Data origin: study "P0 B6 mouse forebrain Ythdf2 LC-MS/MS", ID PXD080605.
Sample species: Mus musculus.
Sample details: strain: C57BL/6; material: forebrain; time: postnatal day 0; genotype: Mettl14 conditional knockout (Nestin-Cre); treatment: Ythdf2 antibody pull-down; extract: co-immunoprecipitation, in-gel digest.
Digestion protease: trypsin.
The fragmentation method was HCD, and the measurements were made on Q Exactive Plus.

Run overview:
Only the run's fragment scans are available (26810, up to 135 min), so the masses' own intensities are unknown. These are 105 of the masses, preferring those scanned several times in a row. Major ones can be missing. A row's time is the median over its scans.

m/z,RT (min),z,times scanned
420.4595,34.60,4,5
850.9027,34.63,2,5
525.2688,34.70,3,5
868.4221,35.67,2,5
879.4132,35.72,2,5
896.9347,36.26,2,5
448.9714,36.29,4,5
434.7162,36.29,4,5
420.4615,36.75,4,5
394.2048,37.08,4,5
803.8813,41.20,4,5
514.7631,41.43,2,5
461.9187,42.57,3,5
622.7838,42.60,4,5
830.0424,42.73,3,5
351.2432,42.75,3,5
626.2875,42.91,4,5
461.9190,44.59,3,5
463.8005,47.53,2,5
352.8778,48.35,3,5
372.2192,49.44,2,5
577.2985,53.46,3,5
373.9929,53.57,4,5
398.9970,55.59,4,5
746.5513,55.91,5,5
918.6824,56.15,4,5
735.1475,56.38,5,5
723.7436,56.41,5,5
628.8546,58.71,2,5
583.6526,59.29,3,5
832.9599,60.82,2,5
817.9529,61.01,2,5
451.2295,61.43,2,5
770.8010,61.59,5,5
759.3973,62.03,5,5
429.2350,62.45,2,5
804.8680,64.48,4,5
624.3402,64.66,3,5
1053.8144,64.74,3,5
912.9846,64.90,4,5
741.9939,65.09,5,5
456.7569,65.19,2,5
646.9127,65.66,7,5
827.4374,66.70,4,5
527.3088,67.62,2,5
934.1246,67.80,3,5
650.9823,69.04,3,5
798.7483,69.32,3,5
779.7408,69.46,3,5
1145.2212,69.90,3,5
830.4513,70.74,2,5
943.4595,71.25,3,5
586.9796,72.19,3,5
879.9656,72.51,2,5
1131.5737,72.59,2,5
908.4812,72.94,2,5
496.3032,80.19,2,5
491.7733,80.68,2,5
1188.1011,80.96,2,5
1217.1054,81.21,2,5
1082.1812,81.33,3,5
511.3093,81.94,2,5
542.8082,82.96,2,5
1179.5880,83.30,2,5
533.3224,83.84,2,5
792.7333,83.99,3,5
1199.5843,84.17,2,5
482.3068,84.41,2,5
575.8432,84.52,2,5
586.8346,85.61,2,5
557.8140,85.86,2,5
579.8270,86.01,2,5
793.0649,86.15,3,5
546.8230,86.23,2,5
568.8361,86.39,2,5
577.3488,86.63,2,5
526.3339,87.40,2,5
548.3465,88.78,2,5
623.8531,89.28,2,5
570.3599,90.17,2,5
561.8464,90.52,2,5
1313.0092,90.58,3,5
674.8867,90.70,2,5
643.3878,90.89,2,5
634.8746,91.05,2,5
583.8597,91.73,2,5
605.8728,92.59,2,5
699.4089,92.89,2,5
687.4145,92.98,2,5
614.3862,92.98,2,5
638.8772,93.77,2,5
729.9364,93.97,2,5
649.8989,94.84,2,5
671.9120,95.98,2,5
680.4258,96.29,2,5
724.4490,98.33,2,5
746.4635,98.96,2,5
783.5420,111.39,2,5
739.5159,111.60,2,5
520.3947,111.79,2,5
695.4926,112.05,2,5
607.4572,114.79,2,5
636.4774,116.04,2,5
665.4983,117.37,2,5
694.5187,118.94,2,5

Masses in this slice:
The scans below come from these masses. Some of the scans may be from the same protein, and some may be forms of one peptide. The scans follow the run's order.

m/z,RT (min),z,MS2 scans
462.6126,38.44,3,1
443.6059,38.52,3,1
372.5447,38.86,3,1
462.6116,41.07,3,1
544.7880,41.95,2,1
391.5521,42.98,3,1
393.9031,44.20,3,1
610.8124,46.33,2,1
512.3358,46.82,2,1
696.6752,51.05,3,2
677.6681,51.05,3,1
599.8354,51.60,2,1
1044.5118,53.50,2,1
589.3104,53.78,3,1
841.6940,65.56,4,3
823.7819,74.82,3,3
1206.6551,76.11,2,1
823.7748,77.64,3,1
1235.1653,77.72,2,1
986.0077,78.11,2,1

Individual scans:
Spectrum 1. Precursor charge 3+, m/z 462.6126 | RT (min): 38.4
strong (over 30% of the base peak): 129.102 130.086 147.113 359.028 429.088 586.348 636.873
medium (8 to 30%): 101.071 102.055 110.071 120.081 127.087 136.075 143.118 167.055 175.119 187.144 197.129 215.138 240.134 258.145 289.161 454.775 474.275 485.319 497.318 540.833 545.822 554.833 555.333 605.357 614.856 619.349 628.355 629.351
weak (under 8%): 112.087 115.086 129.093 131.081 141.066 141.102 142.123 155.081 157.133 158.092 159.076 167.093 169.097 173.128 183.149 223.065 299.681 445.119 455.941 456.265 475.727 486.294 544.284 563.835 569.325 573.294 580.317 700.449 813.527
Labelled peaks: Imm-R-NH3 112.087, y1-NH3 158.092, y1 175.119, a2 187.144, b2-H2O 197.129, b2 215.138, y3 289.161, y4-H2O 456.265, y4 474.275, y8^2 485.319, b10-NH3^2 569.325, b5 573.294, y10^2 586.348, y11-NH3^2 628.355, y11^2 636.873, y6 700.449, y7 813.527
Proposed peptide: ITSDRLLIK(+57.02)GGR 75% / something else 25%

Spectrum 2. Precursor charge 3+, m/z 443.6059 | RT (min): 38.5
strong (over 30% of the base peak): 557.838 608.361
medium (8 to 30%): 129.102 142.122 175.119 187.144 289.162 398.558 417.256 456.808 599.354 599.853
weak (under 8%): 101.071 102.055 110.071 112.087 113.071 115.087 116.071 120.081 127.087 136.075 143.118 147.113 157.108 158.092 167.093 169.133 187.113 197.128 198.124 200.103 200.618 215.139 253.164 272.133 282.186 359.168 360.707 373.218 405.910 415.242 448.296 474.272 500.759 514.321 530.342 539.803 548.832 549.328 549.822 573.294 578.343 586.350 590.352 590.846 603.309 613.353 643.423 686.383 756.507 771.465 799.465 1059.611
Labelled peaks: Imm-R-NH3 112.087, y1-H2O 157.108, y1-NH3 158.092, y1 175.119, a2 187.144, b2-H2O 197.128, y4-NH3^2 200.618, b2 215.139, y3-NH3 272.133, y3 289.162, int. SDR 359.168, y11^3 405.910, y4 417.256, y8-NH3^2 448.296, y8^2 456.808, y9^2 514.321, y5 530.342, y10-H2O^2 548.832, y10^2 557.838, b5 573.294, y11-H2O^2 599.354, y11-NH3^2 599.853, y11^2 608.361, y6 643.423, b6 686.383, y7 756.507, b7 799.465
Proposed peptide: ITSDRLLIKGGR 99%

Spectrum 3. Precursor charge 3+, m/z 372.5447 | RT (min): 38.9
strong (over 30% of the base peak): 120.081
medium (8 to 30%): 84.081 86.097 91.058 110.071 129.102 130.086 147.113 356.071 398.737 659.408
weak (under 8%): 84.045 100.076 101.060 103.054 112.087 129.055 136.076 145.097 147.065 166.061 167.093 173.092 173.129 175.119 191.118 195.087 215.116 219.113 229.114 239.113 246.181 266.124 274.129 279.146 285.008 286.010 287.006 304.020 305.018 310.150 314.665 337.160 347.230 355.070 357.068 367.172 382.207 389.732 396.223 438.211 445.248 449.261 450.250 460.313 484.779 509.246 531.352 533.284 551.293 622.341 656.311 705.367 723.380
Labelled peaks: Imm-K-NH3 84.081, Imm-L/I 86.097, Imm-H 110.071, Imm-F 120.081, y1-H2O 129.102, y1-NH3 130.086, int. AT-CO 145.097, y1 147.113, int. HG-CO 167.093, int. AT 173.092, a2 191.118, int. HG 195.087, b2 219.113, b4^2 229.114, int. TH 239.113, y2 246.181, int. HGA 266.124, int. ATH 310.150, int. HGAA 337.160, y3 347.230, int. ATHG 367.172, y8-H2O^2 389.732, y8^2 398.737, y9^2 449.261, y4 460.313, y10^2 484.779, y5 531.352, b7 656.311, y7 659.408
Proposed peptide: FATHGAALTVK 99%

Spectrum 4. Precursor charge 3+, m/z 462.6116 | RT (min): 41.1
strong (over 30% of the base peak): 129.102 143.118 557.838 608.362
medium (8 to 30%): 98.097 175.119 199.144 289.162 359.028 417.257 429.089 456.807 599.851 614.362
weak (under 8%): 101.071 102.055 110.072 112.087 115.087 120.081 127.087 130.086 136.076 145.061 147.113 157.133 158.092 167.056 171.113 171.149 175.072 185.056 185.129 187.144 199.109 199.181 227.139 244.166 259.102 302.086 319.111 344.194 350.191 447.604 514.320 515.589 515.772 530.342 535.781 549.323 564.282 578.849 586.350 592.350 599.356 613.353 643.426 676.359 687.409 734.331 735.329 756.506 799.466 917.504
Relative to scan 2, the neutral mass is about 57.02 Da heavier. Shared peaks include scan 2's y4, y5, y6, y7, y8^2, y9^2, y10^2 and y11^2.
Labelled peaks: Imm-R-NH3 112.087, a1 143.118, y1-NH3 158.092, b1 171.113, y1 175.119, a2 244.166, y3 289.162, y4 417.257, y8^2 456.807, y9^2 514.320, y5 530.342, y10-NH3^2 549.323, y10^2 557.838, y11-H2O^2 599.356, y11-NH3^2 599.851, y11^2 608.362, y6 643.426, y7 756.506
Proposed peptide: (+57.02)-ITSDRLLIKGGR 85% / something else 15%

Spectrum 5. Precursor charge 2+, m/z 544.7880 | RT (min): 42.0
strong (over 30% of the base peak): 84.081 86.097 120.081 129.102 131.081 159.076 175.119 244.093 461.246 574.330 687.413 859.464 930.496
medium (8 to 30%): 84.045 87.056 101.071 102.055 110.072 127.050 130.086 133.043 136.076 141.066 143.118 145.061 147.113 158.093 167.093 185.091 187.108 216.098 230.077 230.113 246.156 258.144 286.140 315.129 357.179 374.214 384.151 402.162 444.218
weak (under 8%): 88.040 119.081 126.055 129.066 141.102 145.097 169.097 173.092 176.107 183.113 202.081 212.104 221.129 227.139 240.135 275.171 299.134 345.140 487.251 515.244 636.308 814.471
Labelled peaks: Imm-Q-NH3 84.045, Imm-L/I 86.097, Imm-Q 101.071, a2 131.081, b2-H2O 141.066, y1-NH3 158.093, b2 159.076, y1 175.119, b3-H2O 212.104, int. SQ 216.098, b3 230.113, int. AD(+57.02) 244.093, y2 246.156, int. D(+57.02)L-CO 258.144, int. D(+57.02)L 286.140, int. AAD(+57.02) 315.129, int. AD(+57.02)L 357.179, y3 374.214, b4-H2O 384.151, b4 402.162, y4-NH3 444.218, y4 461.246, a5 487.251, b5 515.244, y5 574.330, y6 687.413, y7 859.464, y8 930.496
Proposed peptide: SAAD(+57.02)LISQAR 90%

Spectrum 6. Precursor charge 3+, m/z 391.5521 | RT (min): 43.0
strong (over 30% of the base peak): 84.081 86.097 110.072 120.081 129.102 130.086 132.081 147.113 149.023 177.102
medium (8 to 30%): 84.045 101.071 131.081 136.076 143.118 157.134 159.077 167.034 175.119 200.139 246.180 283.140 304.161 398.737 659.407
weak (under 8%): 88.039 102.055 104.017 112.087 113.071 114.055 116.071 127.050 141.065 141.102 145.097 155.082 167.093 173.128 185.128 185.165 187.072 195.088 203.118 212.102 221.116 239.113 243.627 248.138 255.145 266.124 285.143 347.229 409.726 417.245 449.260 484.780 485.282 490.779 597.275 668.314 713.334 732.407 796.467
Compared with scan 3, the neutral mass is about 57.02 Da heavier. The peaks in common include that scan's y1, y2, y3, y7, y8^2, y9^2 and y10^2. Moved by the same mass: that scan's b7 to 713.334.
Labelled peaks: Imm-K-NH3 84.081, Imm-L/I 86.097, Imm-H 110.072, Imm-F 120.081, y1-H2O 129.102, y1-NH3 130.086, y1 147.113, int. AL-CO 157.134, int. HG-CO 167.093, a1 177.102, int. AL 185.128, int. HG 195.088, int. TH 239.113, y2 246.180, a2 248.138, int. HGA 266.124, y3 347.229, y8^2 398.737, y9^2 449.260, y10^2 484.780, y10^2+i 485.282, y7 659.407, b7 713.334, y8 796.467
Proposed peptide: (+57.02)-FATHGAALTVK 85% / something else 15%

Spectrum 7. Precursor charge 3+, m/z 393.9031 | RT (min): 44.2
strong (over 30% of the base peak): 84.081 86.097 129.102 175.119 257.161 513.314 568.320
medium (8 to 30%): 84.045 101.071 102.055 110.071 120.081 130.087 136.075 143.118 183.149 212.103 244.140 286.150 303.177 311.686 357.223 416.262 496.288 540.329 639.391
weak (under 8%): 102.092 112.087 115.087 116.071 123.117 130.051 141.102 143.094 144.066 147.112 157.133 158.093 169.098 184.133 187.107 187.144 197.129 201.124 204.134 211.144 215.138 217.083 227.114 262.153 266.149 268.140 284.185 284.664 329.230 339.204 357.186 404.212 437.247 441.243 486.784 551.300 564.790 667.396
Labelled peaks: Imm-Q-NH3 84.045, Imm-L/I 86.097, Imm-Q 101.071, Imm-R-NH3 112.087, y1-NH3 158.093, y1 175.119, int. LP-CO 183.149, int. VP 197.129, int. LP 211.144, int. PN 212.103, b2-NH3 227.114, b2 244.140, y4^2 257.161, b5^2 284.664, y2-NH3 286.150, y2 303.177, a3 329.230, int. PLQ 339.204, b3 357.223, y3 416.262, b4-NH3 437.247, y4-NH3 496.288, y4 513.314, a5 540.329, b5 568.320
Proposed peptide: SRLPNVPLQR 99%

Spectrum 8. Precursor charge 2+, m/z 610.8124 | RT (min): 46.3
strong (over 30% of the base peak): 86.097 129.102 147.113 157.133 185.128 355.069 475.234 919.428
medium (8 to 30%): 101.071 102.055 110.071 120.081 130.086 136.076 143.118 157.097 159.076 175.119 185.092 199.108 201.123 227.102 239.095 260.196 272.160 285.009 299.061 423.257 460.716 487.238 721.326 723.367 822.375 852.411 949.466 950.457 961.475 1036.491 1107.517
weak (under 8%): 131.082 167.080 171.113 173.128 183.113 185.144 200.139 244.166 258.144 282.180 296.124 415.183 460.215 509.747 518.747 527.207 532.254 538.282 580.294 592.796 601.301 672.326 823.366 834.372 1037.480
Labelled peaks: Imm-L/I 86.097, Imm-Q 101.071, Imm-E 102.055, y1-H2O 129.102, y1-NH3 130.086, int. AS-CO 131.082, Imm-Y 136.076, y1 147.113, int. SP-CO 157.097, a2 157.133, int. AS 159.076, int. SP-H2O 167.080, int. SP 185.092, b2 185.128, int. PE-CO 199.108, int. PE 227.102, a3 244.166, y2 260.196, b3 272.160, y3 423.257, y8^2 475.234, y9-H2O^2 509.747, y9^2 518.747, int. PEGQD 527.207, y4 538.282, y6 723.367, y7 852.411, y8 949.466, y9 1036.491, y10 1107.517
Proposed peptide: IASPEGQDYLK 99%

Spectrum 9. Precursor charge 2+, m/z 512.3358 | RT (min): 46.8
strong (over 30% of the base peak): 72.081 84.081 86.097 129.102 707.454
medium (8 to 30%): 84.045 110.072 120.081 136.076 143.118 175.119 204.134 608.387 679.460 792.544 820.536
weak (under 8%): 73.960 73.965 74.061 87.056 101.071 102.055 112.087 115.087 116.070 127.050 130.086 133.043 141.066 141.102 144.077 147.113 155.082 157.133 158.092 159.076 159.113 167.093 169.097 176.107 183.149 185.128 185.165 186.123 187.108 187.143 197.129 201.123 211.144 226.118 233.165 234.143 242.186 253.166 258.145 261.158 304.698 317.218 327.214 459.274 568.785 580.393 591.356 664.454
Labelled peaks: Imm-V 72.081, Imm-K-NH3 84.081, Imm-L/I 86.097, Imm-R-NH3 112.087, a1 143.118, y2-H2O 186.123, y2-NH3 187.108, y2 204.134, b5^2 304.698, y3 317.218, b2 327.214, a5 580.393, b5-NH3 591.356, b5 608.387, a6 679.460, b6 707.454, a7 792.544, b7 820.536
Proposed peptide: (+57.02)-LRPIAVIKG 35% / something else 65%

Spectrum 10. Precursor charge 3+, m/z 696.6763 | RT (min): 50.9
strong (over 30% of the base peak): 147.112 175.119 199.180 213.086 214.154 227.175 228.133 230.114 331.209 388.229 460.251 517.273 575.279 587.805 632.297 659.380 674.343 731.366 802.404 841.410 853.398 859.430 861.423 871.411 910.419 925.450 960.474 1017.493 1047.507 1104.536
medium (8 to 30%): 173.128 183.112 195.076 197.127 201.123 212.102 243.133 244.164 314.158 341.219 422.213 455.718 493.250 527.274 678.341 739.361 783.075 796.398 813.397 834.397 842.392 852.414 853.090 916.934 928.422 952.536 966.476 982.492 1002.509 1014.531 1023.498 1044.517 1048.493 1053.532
Labelled peaks: y1 175.119, b2 228.133, y3 331.209, b3 422.213, b8-H2O^2 455.718, y4 460.251, y5 575.279, y6 674.343, y7 802.404, b8-H2O 910.419, b8 928.422, y9 960.474, b9-H2O 1023.498, y10 1047.507
Proposed peptide: NLH(+57.02)QSGFSLSGTQVDEGVR 40% / NLHQSGFSLSGTQVDE(+57.02)GVR 15% / NLHQSGFSLSGTQVD(+57.02)EGVR 10% / something else 35%
The doubt is over which residue is modified.

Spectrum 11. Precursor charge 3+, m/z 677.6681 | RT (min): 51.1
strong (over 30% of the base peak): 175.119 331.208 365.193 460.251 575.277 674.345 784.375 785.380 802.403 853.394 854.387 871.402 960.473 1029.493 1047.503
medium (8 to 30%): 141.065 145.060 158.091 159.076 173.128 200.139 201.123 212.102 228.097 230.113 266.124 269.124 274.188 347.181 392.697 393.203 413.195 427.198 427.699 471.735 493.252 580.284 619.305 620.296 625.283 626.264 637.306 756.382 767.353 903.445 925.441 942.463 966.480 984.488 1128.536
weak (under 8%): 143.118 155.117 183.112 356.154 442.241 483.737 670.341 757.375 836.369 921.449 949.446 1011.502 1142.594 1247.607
Labelled peaks: int. GT-H2O 141.065, int. SG 145.060, y1-NH3 158.091, int. GT 159.076, int. SL-CO 173.128, y1 175.119, int. SL-H2O 183.112, a2 200.139, int. SL 201.123, int. TQ-H2O 212.102, int. TQ 230.113, int. HQ 266.124, y2 274.188, y3 331.208, b3-H2O 347.181, b3 365.193, b8-H2O^2 427.198, b8-NH3^2 427.699, y4-H2O 442.241, y4 460.251, y9-H2O^2 471.735, b9-H2O^2 483.737, b4 493.252, y5 575.277, b5 580.284, b6 637.306, y6 674.345, a7 756.382, b7-NH3 767.353, b7 784.375, y7-NH3 785.380, y7 802.403, b8-H2O 853.394, b8-NH3 854.387, b8 871.402, y8 903.445, y9-H2O 942.463, y9 960.473, b9-H2O 966.480, b9 984.488, y10-H2O 1029.493, y10 1047.503, b11 1128.536, y11-H2O 1142.594, y12 1247.607
Proposed peptide: NLHQSGFSLSGTQVDEGVR 99%

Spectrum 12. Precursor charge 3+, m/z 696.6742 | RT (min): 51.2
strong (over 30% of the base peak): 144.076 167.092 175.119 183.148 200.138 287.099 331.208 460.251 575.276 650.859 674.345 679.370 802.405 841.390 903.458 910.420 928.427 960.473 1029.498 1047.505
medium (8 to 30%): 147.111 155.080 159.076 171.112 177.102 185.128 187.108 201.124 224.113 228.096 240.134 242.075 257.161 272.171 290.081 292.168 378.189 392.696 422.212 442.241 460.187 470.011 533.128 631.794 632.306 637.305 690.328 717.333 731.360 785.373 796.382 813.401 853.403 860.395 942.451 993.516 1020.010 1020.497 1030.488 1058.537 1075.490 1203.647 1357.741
Labelled peaks: a1 144.076, int. GT 159.076, y1 175.119, int. SL 201.124, a2 257.161, y3 331.208, y7-H2O^2 392.696, b3 422.212, y4-H2O 442.241, y4 460.251, y5 575.276, b5 637.305, y6 674.345, y7-NH3 785.373, y7 802.405, a7 813.401, b7 841.390, y8 903.458, b8-H2O 910.420, b8 928.427, y9 960.473, y10-H2O 1029.498, y10-NH3 1030.488, y10 1047.505
Proposed peptide: (+57.02)-NLHQSGFSLSGTQVDEGVR 45% / NLH(+57.02)QSGFSLSGTQVDEGVR 25% / something else 30%
The doubt is over which residue is modified.

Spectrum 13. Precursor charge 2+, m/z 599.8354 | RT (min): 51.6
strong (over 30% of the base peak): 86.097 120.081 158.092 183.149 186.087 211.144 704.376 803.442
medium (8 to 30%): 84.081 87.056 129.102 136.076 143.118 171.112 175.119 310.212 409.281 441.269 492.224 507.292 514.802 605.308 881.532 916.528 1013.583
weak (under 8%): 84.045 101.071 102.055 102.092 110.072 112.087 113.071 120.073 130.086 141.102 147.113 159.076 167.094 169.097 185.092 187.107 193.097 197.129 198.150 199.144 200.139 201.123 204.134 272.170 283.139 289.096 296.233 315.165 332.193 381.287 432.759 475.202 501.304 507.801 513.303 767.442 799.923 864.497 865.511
Labelled peaks: Imm-Q-NH3 84.045, Imm-K-NH3 84.081, Imm-L/I 86.097, a1 87.056, Imm-Q 101.071, y1-H2O 129.102, y1-NH3 130.086, int. AP-CO 141.102, y1 147.113, a2 158.092, int. AP 169.097, int. PL-CO 183.149, b2 186.087, y2-NH3 187.107, int. VV 199.144, y2 204.134, int. PL 211.144, b3 283.139, int. C(+57.02)Q 289.096, int. PLV 310.212, y3-NH3 315.165, y3 332.193, int. PLVV 409.281, y4 492.224, y9^2 507.292, y5 605.308, y6 704.376, y7 803.442, y8 916.528, y9 1013.583
Proposed peptide: (+57.02)-GAPLVVIC(+57.02)QGK 70% / something else 30%

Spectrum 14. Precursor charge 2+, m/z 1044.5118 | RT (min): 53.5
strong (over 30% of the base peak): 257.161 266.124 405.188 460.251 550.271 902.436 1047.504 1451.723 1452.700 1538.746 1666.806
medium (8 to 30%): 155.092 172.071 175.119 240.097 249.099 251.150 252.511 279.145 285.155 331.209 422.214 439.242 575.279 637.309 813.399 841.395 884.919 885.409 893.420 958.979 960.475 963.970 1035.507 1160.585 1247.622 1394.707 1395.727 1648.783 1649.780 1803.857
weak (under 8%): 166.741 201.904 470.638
Against scan 11, the neutral mass is about 57.03 Da heavier. Recurring here: scan 11's y1, y3, y4, y5, y9, y10 and y12. Shifted by that mass: scan 11's b3 to 422.214, b4 to 550.271, b5 to 637.309, b7 to 841.395.
Labelled peaks: b1 172.071, y1 175.119, int. LH 251.150, a2 257.161, int. HQ 266.124, b2 285.155, y3 331.209, b3-NH3 405.188, b3 422.214, y4 460.251, b4 550.271, y5 575.279, b5 637.309, a7 813.399, b7 841.395, y17-H2O^2 893.420, y17^2 902.436, y18^2 958.979, y9 960.475, prec-H2O^2 1035.507, y10 1047.504, y11 1160.585, y12 1247.622, y13 1394.707, y14 1451.723, y15 1538.746, y16-H2O 1648.783, y16-NH3 1649.780, y16 1666.806, y17 1803.857
Proposed peptide: (+57.02)-NLHQSGFSLSGTQVDEGVR 90%

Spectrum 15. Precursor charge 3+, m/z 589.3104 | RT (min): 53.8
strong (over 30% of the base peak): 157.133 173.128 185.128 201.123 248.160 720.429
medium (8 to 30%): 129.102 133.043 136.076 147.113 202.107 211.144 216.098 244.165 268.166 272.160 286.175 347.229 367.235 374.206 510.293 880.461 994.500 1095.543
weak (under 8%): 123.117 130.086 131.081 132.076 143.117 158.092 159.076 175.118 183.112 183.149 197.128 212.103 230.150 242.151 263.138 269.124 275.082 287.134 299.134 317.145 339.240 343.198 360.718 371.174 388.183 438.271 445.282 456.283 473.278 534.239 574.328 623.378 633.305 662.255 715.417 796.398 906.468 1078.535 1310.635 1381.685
Labelled peaks: y1-H2O 129.102, y1-NH3 130.086, int. AS-CO 131.081, Imm-C(cam) 133.043, Imm-Y 136.076, y1 147.113, a2 157.133, int. AS 159.076, int. TV-CO 173.128, int. TV-H2O 183.112, int. PL-CO 183.149, b2 185.128, int. TV 201.123, int. PL 211.144, int. SQ 216.098, y2-H2O 230.150, y2 248.160, int. YV 263.138, b3-H2O 268.166, int. ASQ-H2O 269.124, int. TVA 272.160, int. NC(+57.02) 275.082, b3 286.175, int. ASQ 287.134, int. SQT-H2O 299.134, int. SQT 317.145, y3 347.229, y6^2 360.718, b4-H2O 367.235, int. C(+57.02)PL 371.174, int. PLY 374.206, int. ASQT 388.183, b5-H2O 438.271, b5 456.283, int. PLYV 473.278, y4 510.293, int. C(+57.02)PLY 534.239, y5 623.378, y6 720.429, y7 880.461, y8 994.500, y9-NH3 1078.535, y9 1095.543, y11 1310.635, y12 1381.685
Proposed peptide: AITVASQTNC(+57.02)PLYVTK 99%

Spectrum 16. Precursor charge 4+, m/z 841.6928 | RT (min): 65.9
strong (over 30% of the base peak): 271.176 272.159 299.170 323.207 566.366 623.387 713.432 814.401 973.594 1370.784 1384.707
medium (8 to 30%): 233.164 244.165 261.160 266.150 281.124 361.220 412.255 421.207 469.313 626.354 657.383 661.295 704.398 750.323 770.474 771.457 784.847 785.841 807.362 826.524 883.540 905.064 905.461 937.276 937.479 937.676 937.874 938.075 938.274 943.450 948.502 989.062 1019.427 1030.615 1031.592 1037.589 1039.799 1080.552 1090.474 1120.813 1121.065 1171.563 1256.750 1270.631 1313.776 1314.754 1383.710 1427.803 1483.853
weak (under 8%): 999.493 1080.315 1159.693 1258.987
Labelled peaks: y2 244.165, b3 272.159, int. PPK 323.207, y4 469.313, y5 566.366, y12^2 657.383, int. PSTC(+57.02)SK 661.295, int. PPPE(+57.02)LL 704.398, y6 713.432, y7 826.524, y8 973.594, y18^2 989.062, y19^2 1037.589, y10 1159.693, y11 1256.750, y12 1313.776, y13 1370.784, y14 1483.853
Proposed peptide: TVAPSTC(+57.02)SKPTC(+57.02)PPPE(+57.02)LLGGPSVFIFPPKPK 35% / something else 65%

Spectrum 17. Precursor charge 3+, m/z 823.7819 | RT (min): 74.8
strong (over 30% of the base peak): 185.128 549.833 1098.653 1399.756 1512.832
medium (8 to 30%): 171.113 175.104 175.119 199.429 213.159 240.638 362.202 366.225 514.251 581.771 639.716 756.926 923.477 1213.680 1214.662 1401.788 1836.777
Labelled peaks: int. AV 171.113, b2 185.128, int. LV 213.159, y3 362.202, y10^2 549.833, y13^2 756.926, y10 1098.653, y11 1213.680, y12 1399.756, y13 1512.832
Proposed peptide: IAVGSDSDLVIWDPDALKIVSAK(+57.02) 10% / IAVGSDSDLVIWDPD(+57.02)ALKIVSAK 10% / IAVGSDSDLVIWDPDALK(+57.02)IVSAK 5% / something else 75%
The doubt is over which residue is modified.

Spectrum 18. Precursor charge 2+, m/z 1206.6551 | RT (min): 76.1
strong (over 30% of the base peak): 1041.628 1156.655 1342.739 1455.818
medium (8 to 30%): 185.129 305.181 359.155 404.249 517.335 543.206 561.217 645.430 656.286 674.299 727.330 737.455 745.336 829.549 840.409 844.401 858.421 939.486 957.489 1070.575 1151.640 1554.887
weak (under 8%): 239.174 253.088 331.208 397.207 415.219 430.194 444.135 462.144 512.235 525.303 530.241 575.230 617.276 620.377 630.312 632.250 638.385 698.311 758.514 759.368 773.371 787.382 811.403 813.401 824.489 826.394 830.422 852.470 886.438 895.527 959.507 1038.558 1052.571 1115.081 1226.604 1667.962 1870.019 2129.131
Labelled peaks: b2 185.129, y3 305.181, int. VGSD 359.155, int. PDAL 397.207, y4 404.249, int. SDLV 415.219, y5 517.335, int. PDALK 525.303, b7 630.312, int. PDALKI 638.385, y6 645.430, b8-H2O 727.330, b8 745.336, y7 758.514, y8 829.549, a9 830.422, b9-H2O 840.409, b9 858.421, b10-H2O 939.486, b10 957.489, y10 1041.628, b11-H2O 1052.571, b11 1070.575, y11 1156.655, y12 1342.739, y13 1455.818, y14 1554.887, y15 1667.962, y17 1870.019, y20 2129.131
Proposed peptide: IAVGSDSDLVIWDPDALKIVSAK 99%

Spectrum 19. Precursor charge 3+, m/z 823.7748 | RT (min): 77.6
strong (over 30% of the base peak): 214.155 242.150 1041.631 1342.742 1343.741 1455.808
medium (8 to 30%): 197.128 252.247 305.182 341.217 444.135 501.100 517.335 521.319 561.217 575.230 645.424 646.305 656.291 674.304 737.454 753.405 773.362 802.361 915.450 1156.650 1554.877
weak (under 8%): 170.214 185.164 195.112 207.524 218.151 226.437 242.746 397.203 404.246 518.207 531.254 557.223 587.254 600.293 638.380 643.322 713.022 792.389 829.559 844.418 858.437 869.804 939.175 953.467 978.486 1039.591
Relative to scan 18, this peptide measures about 57.01 Da heavier. The peaks in common include scan 18's y5, y6, y8, y10, y11, y12, y13 and y14. Shifted by that mass: scan 18's b8 to 802.361.
Labelled peaks: a2 214.155, y2 218.151, b2 242.150, y3 305.182, b3 341.217, y4 404.246, y5 517.335, y10^2 521.319, b6 600.293, y6 645.424, b8 802.361, y8 829.559, b9 915.450, y10 1041.631, y11 1156.650, y12 1342.742, y12+i 1343.741, y13 1455.808, y14 1554.877
Proposed peptide: (+57.02)-IAVGSDSDLVIWDPDALKIVSAK 75% / something else 25%

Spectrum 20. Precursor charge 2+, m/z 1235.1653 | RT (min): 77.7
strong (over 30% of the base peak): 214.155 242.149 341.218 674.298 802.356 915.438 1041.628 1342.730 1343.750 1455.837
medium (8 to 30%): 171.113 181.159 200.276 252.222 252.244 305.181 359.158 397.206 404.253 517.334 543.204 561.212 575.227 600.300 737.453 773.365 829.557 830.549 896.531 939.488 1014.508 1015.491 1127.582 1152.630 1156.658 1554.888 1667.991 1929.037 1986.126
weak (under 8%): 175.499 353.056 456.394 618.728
Compared with scan 18, the neutral mass is about 57.02 Da heavier. Shared peaks include that scan's y4, y5, y8, y10, y11, y12, y14 and y15. Moved by the same mass: that scan's b2 to 242.149, b8 to 802.356, b9 to 915.438, b10 to 1014.508, b11 to 1127.582.
Labelled peaks: b1 171.113, a2 214.155, b2 242.149, y3 305.181, b3 341.218, int. VGSD 359.158, int. PDAL 397.206, y4 404.253, y5 517.334, b6 600.300, b8 802.356, y8 829.557, b9 915.438, b10 1014.508, y10 1041.628, b11 1127.582, y11 1156.658, y12 1342.730, y14 1554.888, y15 1667.991
Proposed peptide: (+57.02)-IAVGSDSDLVIWDPDALKIVSAK 90%

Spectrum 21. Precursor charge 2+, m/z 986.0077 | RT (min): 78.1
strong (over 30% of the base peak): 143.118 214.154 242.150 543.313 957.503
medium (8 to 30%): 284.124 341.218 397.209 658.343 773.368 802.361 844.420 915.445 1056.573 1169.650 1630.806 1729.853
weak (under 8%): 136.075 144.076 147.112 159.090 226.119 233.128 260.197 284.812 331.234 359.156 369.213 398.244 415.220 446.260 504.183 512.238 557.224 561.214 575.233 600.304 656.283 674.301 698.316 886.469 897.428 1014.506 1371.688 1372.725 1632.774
Compared with scan 20, the neutral mass is about 498.32 Da lighter. Shared peaks include scan 20's b2, b3, b6, b8, b9 and b10. Shifted by that mass: scan 20's y8 to 331.234 (y3 here), y10 to 543.313 (y5 here), y11 to 658.343 (y6 here), y12 to 844.420 (y7 here), y14 to 1056.573 (y9 here).
Labelled peaks: a1 143.118, y1 147.112, Imm-W 159.090, a2 214.154, b2 242.150, y2 260.197, int. PDA 284.124, y3 331.234, b3 341.218, int. VGSD 359.156, int. PDAL 397.209, b4 398.244, int. SDLV 415.220, y4 446.260, y5 543.313, b6 600.304, y6 658.343, b8 802.361, y7 844.420, b9-H2O 897.428, b9 915.445, y8 957.503, b10 1014.506, y9 1056.573, y10 1169.650, y15 1630.806, y16 1729.853
Proposed peptide: (+57.02)-IAVGSDSDLVIWDPDALK 70% / something else 30%

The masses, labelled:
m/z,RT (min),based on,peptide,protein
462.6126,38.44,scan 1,ITSDRLLIK(+57.02)GGR (uncertain),"Dpysl3, if the peptide is right"
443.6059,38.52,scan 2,ITSDRLLIKGGR,Dpysl3
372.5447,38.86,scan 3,FATHGAALTVK,Pspc1
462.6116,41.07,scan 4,(+57.02)-ITSDRLLIKGGR,Dpysl3
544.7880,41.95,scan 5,SAAD(+57.02)LISQAR,Dpysl3
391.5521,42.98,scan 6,(+57.02)-FATHGAALTVK,Pspc1
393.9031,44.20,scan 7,SRLPNVPLQR,Rims1
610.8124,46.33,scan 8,IASPEGQDYLK,Rtcb
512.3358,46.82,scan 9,(+57.02)-LRPIAVIKG (only a guess),"Rtcb, if the peptide is right"
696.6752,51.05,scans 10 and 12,(+57.02)-NLHQSGFSLSGTQVDEGVR (only a guess),"Dpysl3, if the peptide is right"
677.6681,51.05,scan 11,NLHQSGFSLSGTQVDEGVR,Dpysl3
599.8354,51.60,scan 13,(+57.02)-GAPLVVIC(+57.02)QGK (uncertain),"Dpysl3, if the peptide is right"
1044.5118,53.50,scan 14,(+57.02)-NLHQSGFSLSGTQVDEGVR,Dpysl3
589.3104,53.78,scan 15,AITVASQTNC(+57.02)PLYVTK,Dpysl3
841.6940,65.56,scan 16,TVAPSTC(+57.02)SKPTC(+57.02)PPPE(+57.02)LLGGPSVFIFPPKPK (only a guess),-
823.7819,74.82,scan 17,IAVGSDSDLVIWDPDALKIVSAK(+57.02) (only a guess),"Dpysl3, if the peptide is right"
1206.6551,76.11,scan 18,IAVGSDSDLVIWDPDALKIVSAK,Dpysl3
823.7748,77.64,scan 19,(+57.02)-IAVGSDSDLVIWDPDALKIVSAK (uncertain),"Dpysl3, if the peptide is right"
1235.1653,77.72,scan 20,(+57.02)-IAVGSDSDLVIWDPDALKIVSAK,Dpysl3
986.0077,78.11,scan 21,(+57.02)-IAVGSDSDLVIWDPDALK (uncertain),"Dpysl3, if the peptide is right"

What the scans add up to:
- Scans 2, 4, 5, 11, 14, 15, 18 and 20: 5 peptides of Dihydropyrimidinase-related protein 3 (Dpysl3, Q62188). These scans cover residues 12-23, 239-254, 259-268, 401-423 and 532-550 of its 570 residues. Scans 1, 10, 12, 13, 17, 19 and 21 may belong here too.